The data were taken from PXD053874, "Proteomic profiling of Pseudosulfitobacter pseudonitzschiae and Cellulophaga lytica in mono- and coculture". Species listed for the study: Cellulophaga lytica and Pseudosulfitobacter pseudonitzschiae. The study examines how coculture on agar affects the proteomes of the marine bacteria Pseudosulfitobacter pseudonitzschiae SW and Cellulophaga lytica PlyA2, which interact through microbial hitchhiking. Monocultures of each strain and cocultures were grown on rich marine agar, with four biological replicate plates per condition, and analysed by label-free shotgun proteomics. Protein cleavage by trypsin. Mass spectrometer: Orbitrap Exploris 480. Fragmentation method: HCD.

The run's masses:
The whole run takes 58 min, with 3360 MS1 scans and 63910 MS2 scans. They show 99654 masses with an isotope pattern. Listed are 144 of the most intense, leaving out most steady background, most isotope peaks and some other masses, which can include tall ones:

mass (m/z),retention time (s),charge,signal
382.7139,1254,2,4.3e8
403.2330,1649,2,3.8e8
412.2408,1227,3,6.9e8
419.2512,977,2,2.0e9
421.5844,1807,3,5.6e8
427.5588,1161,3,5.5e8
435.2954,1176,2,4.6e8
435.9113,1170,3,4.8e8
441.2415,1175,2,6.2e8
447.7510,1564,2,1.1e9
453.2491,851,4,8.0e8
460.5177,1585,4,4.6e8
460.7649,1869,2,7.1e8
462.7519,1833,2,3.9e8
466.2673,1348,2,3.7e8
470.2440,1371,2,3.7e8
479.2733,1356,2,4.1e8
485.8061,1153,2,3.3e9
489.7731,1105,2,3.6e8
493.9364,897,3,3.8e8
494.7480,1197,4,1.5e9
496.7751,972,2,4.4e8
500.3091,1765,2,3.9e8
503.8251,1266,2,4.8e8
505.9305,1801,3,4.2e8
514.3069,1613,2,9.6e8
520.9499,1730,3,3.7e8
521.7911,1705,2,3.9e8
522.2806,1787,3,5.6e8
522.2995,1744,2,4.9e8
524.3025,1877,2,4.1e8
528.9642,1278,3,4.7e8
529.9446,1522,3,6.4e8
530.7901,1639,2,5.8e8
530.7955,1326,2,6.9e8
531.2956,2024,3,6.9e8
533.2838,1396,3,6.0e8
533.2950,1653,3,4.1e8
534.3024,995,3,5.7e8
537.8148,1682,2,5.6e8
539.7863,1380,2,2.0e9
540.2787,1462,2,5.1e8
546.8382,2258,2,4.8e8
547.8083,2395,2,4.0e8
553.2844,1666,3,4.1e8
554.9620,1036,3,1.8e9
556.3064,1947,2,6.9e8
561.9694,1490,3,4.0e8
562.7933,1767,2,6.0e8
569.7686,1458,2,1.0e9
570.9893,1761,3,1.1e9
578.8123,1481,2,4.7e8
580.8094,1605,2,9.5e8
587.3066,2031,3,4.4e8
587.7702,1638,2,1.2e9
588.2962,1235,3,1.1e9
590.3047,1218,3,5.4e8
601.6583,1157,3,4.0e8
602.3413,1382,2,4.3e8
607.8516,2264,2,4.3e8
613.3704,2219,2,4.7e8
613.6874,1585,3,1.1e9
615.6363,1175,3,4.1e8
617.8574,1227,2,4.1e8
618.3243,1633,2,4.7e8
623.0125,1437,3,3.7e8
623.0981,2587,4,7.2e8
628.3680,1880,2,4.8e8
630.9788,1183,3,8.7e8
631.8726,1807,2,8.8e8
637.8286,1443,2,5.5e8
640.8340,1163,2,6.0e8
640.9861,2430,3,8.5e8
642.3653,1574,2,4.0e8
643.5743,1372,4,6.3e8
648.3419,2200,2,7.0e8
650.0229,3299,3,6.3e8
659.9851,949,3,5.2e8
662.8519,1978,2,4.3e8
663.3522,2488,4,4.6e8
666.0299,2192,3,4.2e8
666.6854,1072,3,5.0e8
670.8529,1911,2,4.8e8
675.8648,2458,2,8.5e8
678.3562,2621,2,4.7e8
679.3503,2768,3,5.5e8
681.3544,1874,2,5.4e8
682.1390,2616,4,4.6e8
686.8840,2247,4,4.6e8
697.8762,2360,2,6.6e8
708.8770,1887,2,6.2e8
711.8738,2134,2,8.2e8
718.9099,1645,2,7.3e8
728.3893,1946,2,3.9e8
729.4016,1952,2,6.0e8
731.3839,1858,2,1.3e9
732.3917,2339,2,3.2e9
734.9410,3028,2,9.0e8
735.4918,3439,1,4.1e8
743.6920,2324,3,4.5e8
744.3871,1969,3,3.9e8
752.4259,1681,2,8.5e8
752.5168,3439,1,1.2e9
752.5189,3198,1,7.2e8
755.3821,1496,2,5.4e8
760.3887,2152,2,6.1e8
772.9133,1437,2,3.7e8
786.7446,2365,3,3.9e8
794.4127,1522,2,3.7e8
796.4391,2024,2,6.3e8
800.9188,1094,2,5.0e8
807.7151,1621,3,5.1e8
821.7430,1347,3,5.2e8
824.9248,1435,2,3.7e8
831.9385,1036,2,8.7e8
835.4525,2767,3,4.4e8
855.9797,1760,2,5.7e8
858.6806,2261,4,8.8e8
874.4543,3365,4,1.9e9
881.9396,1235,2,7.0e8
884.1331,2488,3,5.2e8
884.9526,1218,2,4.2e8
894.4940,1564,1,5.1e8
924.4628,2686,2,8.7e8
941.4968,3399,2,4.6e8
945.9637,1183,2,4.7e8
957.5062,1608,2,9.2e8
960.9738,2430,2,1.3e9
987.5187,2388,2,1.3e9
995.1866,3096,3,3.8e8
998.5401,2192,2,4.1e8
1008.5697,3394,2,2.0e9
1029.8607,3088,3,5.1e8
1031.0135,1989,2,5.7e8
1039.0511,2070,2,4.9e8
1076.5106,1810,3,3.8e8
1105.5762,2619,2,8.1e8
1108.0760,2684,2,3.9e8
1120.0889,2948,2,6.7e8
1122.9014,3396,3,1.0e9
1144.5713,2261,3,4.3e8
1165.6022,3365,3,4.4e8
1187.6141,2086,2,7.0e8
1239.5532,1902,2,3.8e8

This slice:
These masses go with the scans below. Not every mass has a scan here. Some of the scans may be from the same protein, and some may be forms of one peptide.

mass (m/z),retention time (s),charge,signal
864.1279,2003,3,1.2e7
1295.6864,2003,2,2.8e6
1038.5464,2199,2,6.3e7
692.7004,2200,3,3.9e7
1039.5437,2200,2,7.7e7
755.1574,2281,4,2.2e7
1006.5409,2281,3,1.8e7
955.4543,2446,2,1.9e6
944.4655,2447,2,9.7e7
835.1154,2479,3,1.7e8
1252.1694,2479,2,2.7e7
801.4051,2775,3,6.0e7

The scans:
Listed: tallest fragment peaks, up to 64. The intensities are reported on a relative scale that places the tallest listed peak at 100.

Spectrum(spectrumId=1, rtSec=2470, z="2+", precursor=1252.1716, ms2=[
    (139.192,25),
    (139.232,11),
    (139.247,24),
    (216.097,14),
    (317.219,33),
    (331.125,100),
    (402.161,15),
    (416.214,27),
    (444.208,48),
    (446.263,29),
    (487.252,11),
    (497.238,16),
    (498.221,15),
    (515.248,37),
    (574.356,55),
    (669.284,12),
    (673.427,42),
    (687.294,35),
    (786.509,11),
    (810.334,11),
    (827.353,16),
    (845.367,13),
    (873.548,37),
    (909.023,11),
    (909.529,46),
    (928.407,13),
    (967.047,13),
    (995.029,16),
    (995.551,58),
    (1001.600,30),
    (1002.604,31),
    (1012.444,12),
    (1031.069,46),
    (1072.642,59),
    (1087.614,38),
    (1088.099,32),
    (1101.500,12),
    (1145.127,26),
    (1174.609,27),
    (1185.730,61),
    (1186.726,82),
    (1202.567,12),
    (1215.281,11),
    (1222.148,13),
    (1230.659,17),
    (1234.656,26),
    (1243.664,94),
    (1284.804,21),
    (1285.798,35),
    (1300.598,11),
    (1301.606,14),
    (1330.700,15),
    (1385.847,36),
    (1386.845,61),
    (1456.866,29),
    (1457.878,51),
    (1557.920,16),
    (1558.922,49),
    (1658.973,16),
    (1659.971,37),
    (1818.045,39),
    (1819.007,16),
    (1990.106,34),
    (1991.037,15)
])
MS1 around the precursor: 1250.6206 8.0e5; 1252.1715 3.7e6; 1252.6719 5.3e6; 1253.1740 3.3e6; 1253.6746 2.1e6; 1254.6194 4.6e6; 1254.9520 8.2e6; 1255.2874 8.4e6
Identified fragments: b2 216.097; y3 317.219; b3 331.125; a4 416.214; b4 444.208; y4 446.263; a5 487.252; b5-H2O 497.238; b5-NH3 498.221; b5 515.248; y5 574.356; b7-H2O 669.284; y6 673.427; b7 687.294; y7 786.509; b9-H2O 827.353; b9 845.367; y8 873.548; y18++ 909.023; b10-H2O 928.407; y20++ 995.029; y9 1001.600; y9 isotope 1002.604; y10 1072.642; y11 1185.730; y11 isotope 1186.726; parent-NH3++ 1243.664; y12 1284.804; b14-H2O 1300.598; b14-NH3 1301.606; y13 1385.847; y13 isotope 1386.845; y14 1456.866; y14 isotope 1457.878; y15 1557.920; y16 1658.973
Proposed peptides:
* TNDLAGDGTTTATVLAQSIVKEGLK - almost certain
Protein: Chaperonin GroEL (groEL, F0RCC5)

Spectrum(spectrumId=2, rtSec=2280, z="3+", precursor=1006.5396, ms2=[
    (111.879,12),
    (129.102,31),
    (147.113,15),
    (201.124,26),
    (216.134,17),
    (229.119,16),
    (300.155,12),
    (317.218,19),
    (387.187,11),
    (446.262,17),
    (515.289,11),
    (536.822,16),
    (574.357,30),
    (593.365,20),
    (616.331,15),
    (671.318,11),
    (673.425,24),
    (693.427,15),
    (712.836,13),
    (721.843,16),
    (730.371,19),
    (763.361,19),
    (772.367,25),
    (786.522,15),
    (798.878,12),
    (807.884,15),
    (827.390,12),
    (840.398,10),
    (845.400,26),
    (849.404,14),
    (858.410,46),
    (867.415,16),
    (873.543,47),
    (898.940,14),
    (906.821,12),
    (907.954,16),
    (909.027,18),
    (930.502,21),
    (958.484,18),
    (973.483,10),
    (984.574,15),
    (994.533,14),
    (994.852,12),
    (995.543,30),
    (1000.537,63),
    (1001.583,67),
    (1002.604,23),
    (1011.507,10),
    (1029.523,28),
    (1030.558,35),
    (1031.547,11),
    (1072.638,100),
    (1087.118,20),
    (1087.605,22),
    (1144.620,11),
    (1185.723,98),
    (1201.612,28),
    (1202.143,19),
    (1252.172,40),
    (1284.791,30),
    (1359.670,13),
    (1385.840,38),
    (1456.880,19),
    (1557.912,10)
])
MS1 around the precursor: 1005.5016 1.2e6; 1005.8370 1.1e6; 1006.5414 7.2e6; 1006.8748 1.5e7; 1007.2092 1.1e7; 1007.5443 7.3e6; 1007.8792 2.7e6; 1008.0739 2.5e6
Against scan 1, this peptide measures about 514.27 Da heavier. The peaks in common include that scan's y8, y10, y11, y12, y13, y14, y15 and y18++. Moved by the same mass, divided by the ion's charge: that scan's b2 to 730.371 (b7 here), b3 to 845.400 (b8 here), b4 to 958.484 (b9 here), b5 to 1029.523 (b10 here), y20++ to 1252.172 (y25++ here).
Identified fragments: y1-H2O 129.102; y1 147.113; a2 201.124; internal-SK 216.134; b2 229.119; b3 300.155; y3 317.218; b4 387.187; y4 446.262; b5 515.289; y10++ 536.822; y5 574.357; y11++ 593.365; b6 616.331; b14-H2O++ 671.318; y6 673.425; y13++ 693.427; b15-H2O++ 721.843; b7 730.371; b16-H2O++ 772.367; b17-H2O++ 807.884; b8-H2O 827.390; b8 845.400; b18-H2O++ 858.410; b18++ 867.415; y8 873.543; y27+++ 906.821; b19-H2O++ 907.954; y18++ 909.027; y28+++ 930.502; b9 958.484; b20++ 973.483; y9-NH3 984.574; parent-H2O+++ 1000.537; b10-H2O 1011.507; b10 1029.523; y21++ 1030.558; y10 1072.638; y22++ 1087.118; y23++ 1144.620; y11 1185.723; y25++ 1252.172; y12 1284.791; y13 1385.840; y14 1456.880; y15 1557.912
Proposed peptides:
* EVASKTNDLAGDGTTTATVLAQSIVKEGLK - almost certain
Protein: Chaperonin GroEL (groEL, F0RCC5)

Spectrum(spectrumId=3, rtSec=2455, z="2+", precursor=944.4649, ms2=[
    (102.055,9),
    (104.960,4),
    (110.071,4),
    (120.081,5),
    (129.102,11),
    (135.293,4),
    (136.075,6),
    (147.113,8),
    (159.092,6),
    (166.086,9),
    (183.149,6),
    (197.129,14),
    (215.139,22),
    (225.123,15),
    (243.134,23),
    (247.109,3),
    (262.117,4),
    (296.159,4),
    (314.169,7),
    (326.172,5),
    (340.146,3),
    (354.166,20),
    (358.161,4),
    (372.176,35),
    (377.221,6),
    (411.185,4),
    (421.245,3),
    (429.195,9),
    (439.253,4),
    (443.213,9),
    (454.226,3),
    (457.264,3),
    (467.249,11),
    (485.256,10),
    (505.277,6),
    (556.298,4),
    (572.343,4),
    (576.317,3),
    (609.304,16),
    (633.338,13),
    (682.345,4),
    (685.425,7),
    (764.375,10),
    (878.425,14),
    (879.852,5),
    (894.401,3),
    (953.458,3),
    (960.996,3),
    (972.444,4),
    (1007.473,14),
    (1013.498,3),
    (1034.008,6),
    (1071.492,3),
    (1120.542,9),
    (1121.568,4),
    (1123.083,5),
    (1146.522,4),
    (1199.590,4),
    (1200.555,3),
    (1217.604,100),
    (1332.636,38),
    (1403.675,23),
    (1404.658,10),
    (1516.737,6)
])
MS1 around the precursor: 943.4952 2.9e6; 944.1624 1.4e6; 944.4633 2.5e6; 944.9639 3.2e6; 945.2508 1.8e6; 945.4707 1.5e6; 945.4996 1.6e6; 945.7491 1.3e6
Identified fragments: a1 102.055; y1-H2O 129.102; y1 147.113; a2 215.139; b2-H2O 225.123; b2 243.134; internal-ELA-H2O 296.159; internal-ELA 314.169; internal-DPL 326.172; b3-H2O 354.166; b3 372.176; y3 377.221; internal-ELAD 429.195; internal-PLEN 454.226; a4 457.264; b4-H2O 467.249; b4 485.256; y4 505.277; b5 556.298; y5 576.317; y11++ 609.304; y6 633.338; y7 764.375; y8 878.425; y9 1007.473; y10 1120.542; y11-H2O 1199.590; y11-NH3 1200.555; y11 1217.604; y12 1332.636; y13 1403.675; y14 1516.737
Proposed peptides:
* EIELADPLENMGAQMVK - almost certain
Protein: Chaperonin GroEL (groEL, F0RCC5)

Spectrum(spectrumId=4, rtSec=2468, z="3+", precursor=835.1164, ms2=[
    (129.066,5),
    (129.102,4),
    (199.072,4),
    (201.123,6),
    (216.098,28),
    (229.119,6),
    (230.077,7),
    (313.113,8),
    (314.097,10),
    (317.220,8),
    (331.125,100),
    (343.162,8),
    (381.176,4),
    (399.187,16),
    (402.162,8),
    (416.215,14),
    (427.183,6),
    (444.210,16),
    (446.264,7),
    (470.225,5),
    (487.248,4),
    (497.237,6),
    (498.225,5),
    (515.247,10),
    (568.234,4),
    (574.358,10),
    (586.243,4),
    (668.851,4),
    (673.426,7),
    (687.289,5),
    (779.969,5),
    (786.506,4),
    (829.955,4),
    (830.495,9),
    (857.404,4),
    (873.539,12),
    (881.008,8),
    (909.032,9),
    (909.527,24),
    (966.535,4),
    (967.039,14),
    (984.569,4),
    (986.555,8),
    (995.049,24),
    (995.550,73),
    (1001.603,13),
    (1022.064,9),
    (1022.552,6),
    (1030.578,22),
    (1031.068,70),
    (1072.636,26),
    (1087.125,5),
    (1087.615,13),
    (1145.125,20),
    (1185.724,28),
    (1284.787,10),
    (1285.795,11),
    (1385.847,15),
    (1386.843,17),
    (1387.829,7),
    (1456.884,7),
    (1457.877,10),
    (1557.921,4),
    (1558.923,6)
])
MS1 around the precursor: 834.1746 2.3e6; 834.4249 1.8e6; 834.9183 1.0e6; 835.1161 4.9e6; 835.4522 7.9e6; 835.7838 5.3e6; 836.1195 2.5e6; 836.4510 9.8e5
Same neutral mass as scan 1, in a different charge state and at about the same time. Recurring here: that scan's y10, y11, y12, y13, y14, y15, y18++ and y20++.
Identified fragments: internal-AG 129.066; y1-H2O 129.102; b2-NH3 199.072; internal-TV 201.123; b2 216.098; internal-DL 229.119; internal-ND 230.077; b3-H2O 313.113; b3-NH3 314.097; y3 317.220; b3 331.125; internal-NDL 343.162; a4 416.215; b4-NH3 427.183; b4 444.210; y4 446.264; b5-H2O 497.237; b5-NH3 498.225; b5 515.247; y5 574.358; y6 673.426; b7 687.289; y7 786.506; y8 873.539; y18++ 909.032; y19++ 966.535; y9-NH3 984.569; y20++ 995.049; y9 1001.603; y21-NH3++ 1022.064; y21++ 1030.578; y10 1072.636; y22++ 1087.125; y11 1185.724; y12 1284.787; y12 isotope 1285.795; y13 1385.847; y13 isotope 1386.843; y14 1456.884; y14 isotope 1457.877; y15 1557.921; y15 isotope 1558.923
Proposed peptides:
* TNDLAGDGTTTATVLAQSIVKEGLK - almost certain
Protein: Chaperonin GroEL (groEL, F0RCC5)

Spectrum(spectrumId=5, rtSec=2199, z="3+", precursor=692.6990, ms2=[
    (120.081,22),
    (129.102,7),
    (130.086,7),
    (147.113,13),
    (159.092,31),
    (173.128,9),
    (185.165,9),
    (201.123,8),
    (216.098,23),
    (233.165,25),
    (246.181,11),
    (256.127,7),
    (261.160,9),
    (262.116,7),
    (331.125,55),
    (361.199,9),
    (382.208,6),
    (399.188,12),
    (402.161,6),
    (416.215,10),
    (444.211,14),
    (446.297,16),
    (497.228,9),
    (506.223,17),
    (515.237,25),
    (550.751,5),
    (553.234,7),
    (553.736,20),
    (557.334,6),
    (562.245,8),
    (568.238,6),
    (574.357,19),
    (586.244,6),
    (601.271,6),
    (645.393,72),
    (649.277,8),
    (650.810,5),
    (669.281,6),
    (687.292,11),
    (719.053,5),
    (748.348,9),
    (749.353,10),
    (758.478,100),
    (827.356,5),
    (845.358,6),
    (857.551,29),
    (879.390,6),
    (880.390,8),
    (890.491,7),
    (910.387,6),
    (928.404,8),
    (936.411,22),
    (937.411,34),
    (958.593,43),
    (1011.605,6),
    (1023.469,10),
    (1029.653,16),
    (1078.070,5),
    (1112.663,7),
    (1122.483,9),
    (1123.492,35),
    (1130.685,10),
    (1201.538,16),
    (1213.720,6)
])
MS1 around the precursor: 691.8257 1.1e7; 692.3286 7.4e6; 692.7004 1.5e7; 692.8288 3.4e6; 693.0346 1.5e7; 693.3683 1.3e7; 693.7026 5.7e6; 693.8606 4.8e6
Against scan 4, this peptide measures about 427.25 Da lighter. The peaks in common include that scan's b2, b3, b4 and b7. Moved by the same mass: scan 4's y6 to 246.181 (y2 here), y8 to 446.297 (y4 here), y9 to 574.357 (y5 here), y10 to 645.393 (y6 here), y11 to 758.478 (y7 here).
Identified fragments: y1-H2O 129.102; y1-NH3 130.086; y1 147.113; internal-TV-CO 173.128; internal-TV 201.123; b2 216.098; y2 246.181; b3 331.125; a4 416.215; b4 444.211; y4 446.297; y5-NH3 557.334; y5 574.357; y6 645.393; b7-H2O 669.281; b7 687.292; y7 758.478; b9-H2O 827.356; b9 845.358; y8 857.551; b10-H2O 928.404; y9 958.593; y11-H2O 1112.663; y11 1130.685; b13-H2O 1201.538; y12-H2O 1213.720
Proposed peptides:
* TNDLAGDGTTTATVLAQSIVK - almost certain
Protein: Chaperonin GroEL (groEL, F0RCC5)

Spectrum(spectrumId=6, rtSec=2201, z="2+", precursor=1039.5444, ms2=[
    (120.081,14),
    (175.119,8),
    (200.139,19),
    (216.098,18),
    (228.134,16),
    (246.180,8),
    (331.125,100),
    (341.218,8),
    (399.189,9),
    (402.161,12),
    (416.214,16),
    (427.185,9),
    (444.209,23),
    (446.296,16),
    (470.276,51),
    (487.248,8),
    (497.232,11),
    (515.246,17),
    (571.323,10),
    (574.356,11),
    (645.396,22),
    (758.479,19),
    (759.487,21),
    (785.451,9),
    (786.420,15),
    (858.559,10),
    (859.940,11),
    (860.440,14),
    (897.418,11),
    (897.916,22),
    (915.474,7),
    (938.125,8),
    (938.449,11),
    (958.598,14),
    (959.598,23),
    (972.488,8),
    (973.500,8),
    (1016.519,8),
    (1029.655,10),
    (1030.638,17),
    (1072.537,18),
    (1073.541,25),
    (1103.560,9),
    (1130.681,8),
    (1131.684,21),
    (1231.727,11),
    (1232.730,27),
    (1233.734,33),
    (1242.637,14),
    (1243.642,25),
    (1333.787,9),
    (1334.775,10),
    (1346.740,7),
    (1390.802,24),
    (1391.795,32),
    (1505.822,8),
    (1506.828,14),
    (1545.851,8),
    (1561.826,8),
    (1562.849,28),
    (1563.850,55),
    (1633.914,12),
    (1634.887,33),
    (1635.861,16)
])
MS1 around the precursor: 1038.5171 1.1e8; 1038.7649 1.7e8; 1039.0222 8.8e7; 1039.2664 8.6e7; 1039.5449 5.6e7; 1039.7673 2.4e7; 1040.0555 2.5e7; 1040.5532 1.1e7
Identified fragments: b2 216.098; y2 246.180; b3 331.125; a4 416.214; b4-NH3 427.185; b4 444.209; y4 446.296; a5 487.248; b5-H2O 497.232; b5 515.246; y5 574.356; y6 645.396; y7 758.479; y7 isotope 759.487; y9 958.598; y9 isotope 959.598; y11 1130.681; y11 isotope 1131.684; y12 1231.727; y12 isotope 1232.730; y12 2nd isotope 1233.734; y16 1561.826
Proposed peptides:
* TNDLAGDGTTTATVLAQSIVK with an M+2 precursor - highly likely
Protein: Chaperonin GroEL (groEL, F0RCC5)

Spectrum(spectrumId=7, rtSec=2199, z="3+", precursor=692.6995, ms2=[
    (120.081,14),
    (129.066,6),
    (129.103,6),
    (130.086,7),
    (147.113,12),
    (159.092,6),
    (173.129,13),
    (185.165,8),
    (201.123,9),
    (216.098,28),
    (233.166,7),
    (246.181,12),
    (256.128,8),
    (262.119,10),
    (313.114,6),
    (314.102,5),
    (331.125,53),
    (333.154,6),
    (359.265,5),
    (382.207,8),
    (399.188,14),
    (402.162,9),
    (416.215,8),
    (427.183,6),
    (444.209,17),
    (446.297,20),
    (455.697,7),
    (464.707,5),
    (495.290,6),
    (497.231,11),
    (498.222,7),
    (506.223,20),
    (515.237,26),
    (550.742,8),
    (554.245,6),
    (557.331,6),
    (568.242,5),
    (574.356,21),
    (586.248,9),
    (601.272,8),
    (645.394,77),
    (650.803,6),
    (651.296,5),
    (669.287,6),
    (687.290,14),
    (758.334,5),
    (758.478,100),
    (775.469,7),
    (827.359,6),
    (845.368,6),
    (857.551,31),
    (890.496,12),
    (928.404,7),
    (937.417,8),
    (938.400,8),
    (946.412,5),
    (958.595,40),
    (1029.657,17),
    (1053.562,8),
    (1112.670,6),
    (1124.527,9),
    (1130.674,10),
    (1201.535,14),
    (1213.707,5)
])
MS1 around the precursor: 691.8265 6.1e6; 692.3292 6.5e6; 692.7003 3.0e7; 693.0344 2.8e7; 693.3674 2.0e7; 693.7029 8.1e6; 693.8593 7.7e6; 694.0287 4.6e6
Same precursor as scan 5 and at about the same time. The peaks in common include that scan's y2, y4, y5, y6, y7, y8, y9 and y11.
Identified fragments: internal-AG 129.066; y1-H2O 129.103; y1-NH3 130.086; y1 147.113; internal-TV-CO 173.129; internal-TV 201.123; b2 216.098; y2 246.181; b3-H2O 313.114; b3-NH3 314.102; b3 331.125; y3 359.265; a4 416.215; b4-NH3 427.183; b4 444.209; y4 446.297; b5-H2O 497.231; b5-NH3 498.222; y5-NH3 557.331; y5 574.356; y6 645.394; b7-H2O 669.287; b7 687.290; y7 758.478; b9-H2O 827.359; b9 845.368; y8 857.551; b10-H2O 928.404; b10 946.412; y9 958.595; y11-H2O 1112.670; y11 1130.674; b13-H2O 1201.535; y12-H2O 1213.707
Proposed peptides:
* TNDLAGDGTTTATVLAQSIVK - almost certain
Protein: Chaperonin GroEL (groEL, F0RCC5)

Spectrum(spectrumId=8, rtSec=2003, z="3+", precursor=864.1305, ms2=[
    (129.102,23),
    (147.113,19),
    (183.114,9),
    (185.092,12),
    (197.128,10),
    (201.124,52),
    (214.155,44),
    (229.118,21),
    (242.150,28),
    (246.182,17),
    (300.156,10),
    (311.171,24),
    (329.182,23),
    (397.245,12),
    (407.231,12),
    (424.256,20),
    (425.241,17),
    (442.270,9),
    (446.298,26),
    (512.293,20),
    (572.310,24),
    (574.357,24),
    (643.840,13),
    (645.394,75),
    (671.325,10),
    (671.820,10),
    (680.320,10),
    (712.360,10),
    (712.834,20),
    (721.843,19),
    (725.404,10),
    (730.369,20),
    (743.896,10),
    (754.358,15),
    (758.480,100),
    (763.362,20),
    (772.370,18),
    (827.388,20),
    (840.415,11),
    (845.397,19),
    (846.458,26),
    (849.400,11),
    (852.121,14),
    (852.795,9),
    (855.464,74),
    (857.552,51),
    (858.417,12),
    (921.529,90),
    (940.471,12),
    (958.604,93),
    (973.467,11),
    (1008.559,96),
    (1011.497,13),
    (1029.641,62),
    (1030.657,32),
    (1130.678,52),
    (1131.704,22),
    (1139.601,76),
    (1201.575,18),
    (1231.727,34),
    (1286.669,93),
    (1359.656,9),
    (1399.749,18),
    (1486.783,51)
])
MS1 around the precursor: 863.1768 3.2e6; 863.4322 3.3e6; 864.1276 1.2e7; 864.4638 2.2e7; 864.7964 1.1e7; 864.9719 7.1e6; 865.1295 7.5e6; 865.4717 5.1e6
Against scan 2, the neutral mass is about 427.23 Da lighter. The peaks in common include scan 2's b2, b3, b7, b8 and y1. Shifted by that mass: scan 2's y11 to 758.480 (y7 here), y12 to 857.552 (y8 here), y13 to 958.604 (y9 here), y14 to 1029.641 (y10 here), y15 to 1130.678 (y11 here).
Identified fragments: y1-H2O 129.102; y1 147.113; a2 201.124; b2 229.118; internal-LAG 242.150; y2 246.182; b3 300.156; internal-QSI-H2O 311.171; internal-QSI 329.182; y4 446.298; y5 574.357; y6 645.394; b14-H2O++ 671.325; b14-NH3++ 671.820; b14++ 680.320; b7-H2O 712.360; b15-H2O++ 721.843; b7 730.369; y7 758.480; b16-H2O++ 772.370; b8-H2O 827.388; b8 845.397; y8 857.552; b18-H2O++ 858.417; b9-H2O 940.471; y9 958.604; y10 1029.641; y11 1130.678; b12 1201.575; y12 1231.727; b14 1359.656
Proposed peptides:
* EVASKTNDLAGDGTTTATVLAQSIVK - almost certain
Protein: Chaperonin GroEL (groEL, F0RCC5)

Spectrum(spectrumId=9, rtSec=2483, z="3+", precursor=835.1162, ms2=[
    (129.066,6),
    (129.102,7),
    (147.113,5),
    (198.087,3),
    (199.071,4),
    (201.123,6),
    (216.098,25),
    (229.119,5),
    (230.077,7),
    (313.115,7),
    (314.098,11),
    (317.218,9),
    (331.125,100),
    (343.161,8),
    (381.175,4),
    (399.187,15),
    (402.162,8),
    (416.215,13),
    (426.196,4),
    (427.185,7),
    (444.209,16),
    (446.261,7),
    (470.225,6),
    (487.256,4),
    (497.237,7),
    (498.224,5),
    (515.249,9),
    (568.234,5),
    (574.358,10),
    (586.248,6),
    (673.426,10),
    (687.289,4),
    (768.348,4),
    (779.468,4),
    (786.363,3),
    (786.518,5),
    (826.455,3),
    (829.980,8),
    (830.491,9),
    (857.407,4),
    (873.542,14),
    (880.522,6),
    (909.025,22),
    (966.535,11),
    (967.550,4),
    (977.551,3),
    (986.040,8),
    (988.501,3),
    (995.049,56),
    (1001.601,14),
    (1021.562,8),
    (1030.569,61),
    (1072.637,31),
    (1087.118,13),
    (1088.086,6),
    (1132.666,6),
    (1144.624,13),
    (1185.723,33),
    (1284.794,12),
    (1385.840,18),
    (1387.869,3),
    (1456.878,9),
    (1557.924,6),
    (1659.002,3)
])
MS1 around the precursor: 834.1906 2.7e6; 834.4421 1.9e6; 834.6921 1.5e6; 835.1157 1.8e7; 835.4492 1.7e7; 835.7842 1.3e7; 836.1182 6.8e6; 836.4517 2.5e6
The same precursor as scan 4 and at about the same time. Recurring here: that scan's y13, y14, y15, y18++, y19++, y20++, y21++ and y22++.
Identified fragments: internal-AG 129.066; y1-H2O 129.102; y1 147.113; b2-H2O 198.087; b2-NH3 199.071; internal-TV 201.123; b2 216.098; internal-DL 229.119; internal-ND 230.077; b3-H2O 313.115; b3-NH3 314.098; y3 317.218; b3 331.125; internal-NDL 343.161; a4 416.215; b4-H2O 426.196; b4-NH3 427.185; b4 444.209; y4 446.261; a5 487.256; b5-H2O 497.237; b5-NH3 498.224; b5 515.249; y5 574.358; y6 673.426; b7 687.289; y15++ 779.468; y7 786.518; y16++ 829.980; y8 873.542; y17++ 880.522; y18++ 909.025; y19++ 966.535; y20-H2O++ 986.040; y20++ 995.049; y9 1001.601; y21-H2O++ 1021.562; y21++ 1030.569; y10 1072.637; y22++ 1087.118; y23++ 1144.624; y11 1185.723; y12 1284.794; y13 1385.840; y14 1456.878; y15 1557.924
Proposed peptides:
* TNDLAGDGTTTATVLAQSIVKEGLK - almost certain
Protein: Chaperonin GroEL (groEL, F0RCC5)

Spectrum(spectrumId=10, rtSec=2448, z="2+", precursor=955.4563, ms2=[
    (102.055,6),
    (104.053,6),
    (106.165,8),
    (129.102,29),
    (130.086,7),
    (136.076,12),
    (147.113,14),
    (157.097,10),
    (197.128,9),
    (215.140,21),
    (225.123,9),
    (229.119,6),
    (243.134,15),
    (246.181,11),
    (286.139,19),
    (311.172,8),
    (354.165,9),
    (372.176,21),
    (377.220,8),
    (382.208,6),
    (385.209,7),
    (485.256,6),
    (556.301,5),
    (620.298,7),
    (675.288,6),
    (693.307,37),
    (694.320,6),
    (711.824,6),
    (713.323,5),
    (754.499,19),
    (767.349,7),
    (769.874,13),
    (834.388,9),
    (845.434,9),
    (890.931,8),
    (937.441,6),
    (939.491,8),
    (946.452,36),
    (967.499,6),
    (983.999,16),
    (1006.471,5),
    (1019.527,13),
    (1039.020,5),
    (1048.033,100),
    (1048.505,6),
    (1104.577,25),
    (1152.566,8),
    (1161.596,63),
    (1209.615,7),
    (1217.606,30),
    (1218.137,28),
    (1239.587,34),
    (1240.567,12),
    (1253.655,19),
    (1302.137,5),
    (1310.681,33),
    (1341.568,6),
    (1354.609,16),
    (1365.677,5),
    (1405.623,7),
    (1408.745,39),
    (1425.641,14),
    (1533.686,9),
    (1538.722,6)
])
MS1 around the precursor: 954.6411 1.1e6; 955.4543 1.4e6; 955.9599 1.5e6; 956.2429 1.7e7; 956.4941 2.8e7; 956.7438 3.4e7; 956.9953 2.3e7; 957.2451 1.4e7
Compared with scan 3, the neutral mass is about 21.98 Da heavier. The peaks in common include scan 3's b2, b3, b4, b5, y1, y3 and y11. Shifted by that mass: scan 3's y12 to 1354.609, y13 to 1425.641, y14 to 1538.722.
Identified fragments: a1 102.055; imm(M) 104.053; y1-H2O 129.102; y1-NH3 130.086; y1 147.113; a2 215.140; b2-H2O 225.123; b2 243.134; y2 246.181; b3-H2O 354.165; b3 372.176; y3 377.220; b4 485.256; b5 556.301; b6-H2O 675.288; b6 693.307; y13++ 713.323; y14++ 769.874; y15++ 834.388; y16++ 890.931; parent-H2O++ 946.452; y11 1217.606; y12 1354.609; b13 1405.623; y13 1425.641; b14 1533.686; y14 1538.722
Proposed peptides:
* EIELADPLENMGAQMVK and a sodium ion in place of a proton (+21.982 Da), position not fixed by the fragments - highly likely
Protein: Chaperonin GroEL (groEL, F0RCC5)

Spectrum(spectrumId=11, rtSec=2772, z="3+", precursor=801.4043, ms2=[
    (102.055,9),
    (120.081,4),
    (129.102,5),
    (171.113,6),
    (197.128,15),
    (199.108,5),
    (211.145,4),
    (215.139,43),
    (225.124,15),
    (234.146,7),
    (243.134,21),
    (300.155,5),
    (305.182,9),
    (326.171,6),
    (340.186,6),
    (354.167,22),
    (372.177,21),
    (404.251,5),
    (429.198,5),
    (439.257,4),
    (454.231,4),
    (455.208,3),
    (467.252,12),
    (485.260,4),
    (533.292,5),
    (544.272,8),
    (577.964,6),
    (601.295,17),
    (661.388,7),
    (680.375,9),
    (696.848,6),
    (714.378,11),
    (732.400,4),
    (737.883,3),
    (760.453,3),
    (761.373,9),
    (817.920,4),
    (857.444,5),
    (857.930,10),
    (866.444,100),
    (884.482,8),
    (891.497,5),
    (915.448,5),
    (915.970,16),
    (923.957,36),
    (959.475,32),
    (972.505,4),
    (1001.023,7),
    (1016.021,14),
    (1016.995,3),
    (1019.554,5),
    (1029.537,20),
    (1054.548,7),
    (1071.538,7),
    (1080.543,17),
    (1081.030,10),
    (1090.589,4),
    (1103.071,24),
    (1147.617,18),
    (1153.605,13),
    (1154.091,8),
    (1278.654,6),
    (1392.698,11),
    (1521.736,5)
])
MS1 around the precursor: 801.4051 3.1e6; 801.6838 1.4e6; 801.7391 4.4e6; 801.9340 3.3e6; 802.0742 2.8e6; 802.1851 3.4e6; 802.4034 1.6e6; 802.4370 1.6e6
Compared with scan 3, the neutral mass is about 514.28 Da heavier. The peaks in common include that scan's b2, b3 and b4. Moved by the same mass: scan 3's y1 to 661.388 (y6 here), y3 to 891.497 (y8 here), y4 to 1019.554 (y9 here), y5 to 1090.589 (y10 here), y6 to 1147.617 (y11 here).
Identified fragments: a1 102.055; y1-H2O 129.102; internal-VA 171.113; internal-PL 211.145; a2 215.139; b2-H2O 225.124; y2 234.146; b2 243.134; internal-LAD 300.155; y3 305.182; internal-DPL 326.171; internal-PLE 340.186; b3-H2O 354.167; b3 372.177; y4 404.251; internal-ELAD 429.198; internal-PLEN 454.231; b4-H2O 467.252; b4 485.260; y5 533.292; y6 661.388; y13++ 696.848; y7 760.453; y14++ 761.373; y15++ 817.920; y16-H2O++ 857.444; y16-NH3++ 857.930; y16++ 866.444; y8 891.497; y17-NH3++ 915.448; y17++ 923.957; y18++ 959.475; y19++ 1016.021; y9 1019.554; y20-H2O++ 1071.538; y20++ 1080.543; y10 1090.589; y11 1147.617; y12 1278.654; y13 1392.698; y14 1521.736
Proposed peptides:
* EIELADPLENMGAQMVKEVASK - almost certain
Protein: Chaperonin GroEL (groEL, F0RCC5)

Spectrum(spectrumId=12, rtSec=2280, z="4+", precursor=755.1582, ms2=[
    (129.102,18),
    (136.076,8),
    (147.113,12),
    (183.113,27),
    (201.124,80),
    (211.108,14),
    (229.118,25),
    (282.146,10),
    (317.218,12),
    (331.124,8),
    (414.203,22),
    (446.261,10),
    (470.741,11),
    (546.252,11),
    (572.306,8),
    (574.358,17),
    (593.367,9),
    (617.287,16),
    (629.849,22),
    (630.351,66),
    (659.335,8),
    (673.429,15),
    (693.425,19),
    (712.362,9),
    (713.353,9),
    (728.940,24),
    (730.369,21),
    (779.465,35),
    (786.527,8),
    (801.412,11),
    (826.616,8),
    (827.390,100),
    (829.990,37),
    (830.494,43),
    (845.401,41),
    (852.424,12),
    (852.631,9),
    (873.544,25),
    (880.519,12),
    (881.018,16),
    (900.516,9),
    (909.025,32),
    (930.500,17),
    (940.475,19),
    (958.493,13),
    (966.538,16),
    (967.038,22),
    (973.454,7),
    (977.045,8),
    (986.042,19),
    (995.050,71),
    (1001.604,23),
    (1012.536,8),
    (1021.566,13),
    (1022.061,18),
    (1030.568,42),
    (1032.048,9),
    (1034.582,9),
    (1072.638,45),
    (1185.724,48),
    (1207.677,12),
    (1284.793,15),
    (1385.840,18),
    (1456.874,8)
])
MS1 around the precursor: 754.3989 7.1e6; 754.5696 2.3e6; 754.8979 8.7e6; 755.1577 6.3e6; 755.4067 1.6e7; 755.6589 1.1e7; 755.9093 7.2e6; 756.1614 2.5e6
The same neutral mass as scan 2, at another charge and at about the same time. Recurring here: scan 2's y11++, y12, y13, y13++, y14, y18++, y21++ and y28+++.
Identified fragments: y1-H2O 129.102; y1 147.113; a2 201.124; b2-H2O 211.108; b2 229.118; b3-H2O 282.146; y3 317.218; internal-TND 331.124; b8-H2O++ 414.203; y4 446.261; b9-H2O++ 470.741; y5 574.358; y11++ 593.367; y6 673.429; y13++ 693.425; b7-H2O 712.362; b7-NH3 713.353; y14++ 728.940; b7 730.369; y15++ 779.465; b8-H2O 827.390; y16++ 829.990; y16++ isotope 830.494; b8 845.401; y8 873.544; y17++ 880.519; y17++ isotope 881.018; y18-NH3++ 900.516; y18++ 909.025; y28+++ 930.500; b9-H2O 940.475; b9 958.493; y19++ 966.538; y19++ isotope 967.038; y20-H2O++ 986.042; y20++ 995.050; y9 1001.604; y21-H2O++ 1021.566; y21-NH3++ 1022.061; y21++ 1030.568; y10 1072.638; y11 1185.724; y12 1284.793; y13 1385.840; y14 1456.874
Proposed peptides:
* EVASKTNDLAGDGTTTATVLAQSIVKEGLK - almost certain
Protein: Chaperonin GroEL (groEL, F0RCC5)

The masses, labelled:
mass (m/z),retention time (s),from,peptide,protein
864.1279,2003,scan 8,EVASKTNDLAGDGTTTATVLAQSIVK,groEL
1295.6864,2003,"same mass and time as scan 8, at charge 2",EVASKTNDLAGDGTTTATVLAQSIVK,groEL
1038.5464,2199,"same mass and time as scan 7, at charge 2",TNDLAGDGTTTATVLAQSIVK,groEL
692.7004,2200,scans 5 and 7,TNDLAGDGTTTATVLAQSIVK,groEL
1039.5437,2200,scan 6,TNDLAGDGTTTATVLAQSIVK with an M+2 precursor,groEL
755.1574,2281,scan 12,EVASKTNDLAGDGTTTATVLAQSIVKEGLK,groEL
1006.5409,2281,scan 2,EVASKTNDLAGDGTTTATVLAQSIVKEGLK,groEL
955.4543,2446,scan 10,EIELADPLENMGAQMVK with a sodium ion in place of a proton (+21.982 Da); the site is not settled,groEL
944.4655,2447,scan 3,EIELADPLENMGAQMVK,groEL
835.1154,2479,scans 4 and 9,TNDLAGDGTTTATVLAQSIVKEGLK,groEL
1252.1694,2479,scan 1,TNDLAGDGTTTATVLAQSIVKEGLK,groEL
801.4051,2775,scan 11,EIELADPLENMGAQMVKEVASK,groEL

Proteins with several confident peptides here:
- Scans 1, 2, 3, 4, 5, 6, 7, 8, 9, 10, 11 and 12: 6 peptides of Chaperonin GroEL (groEL, F0RCC5). These scans cover residues 58-104 of its 544 residues.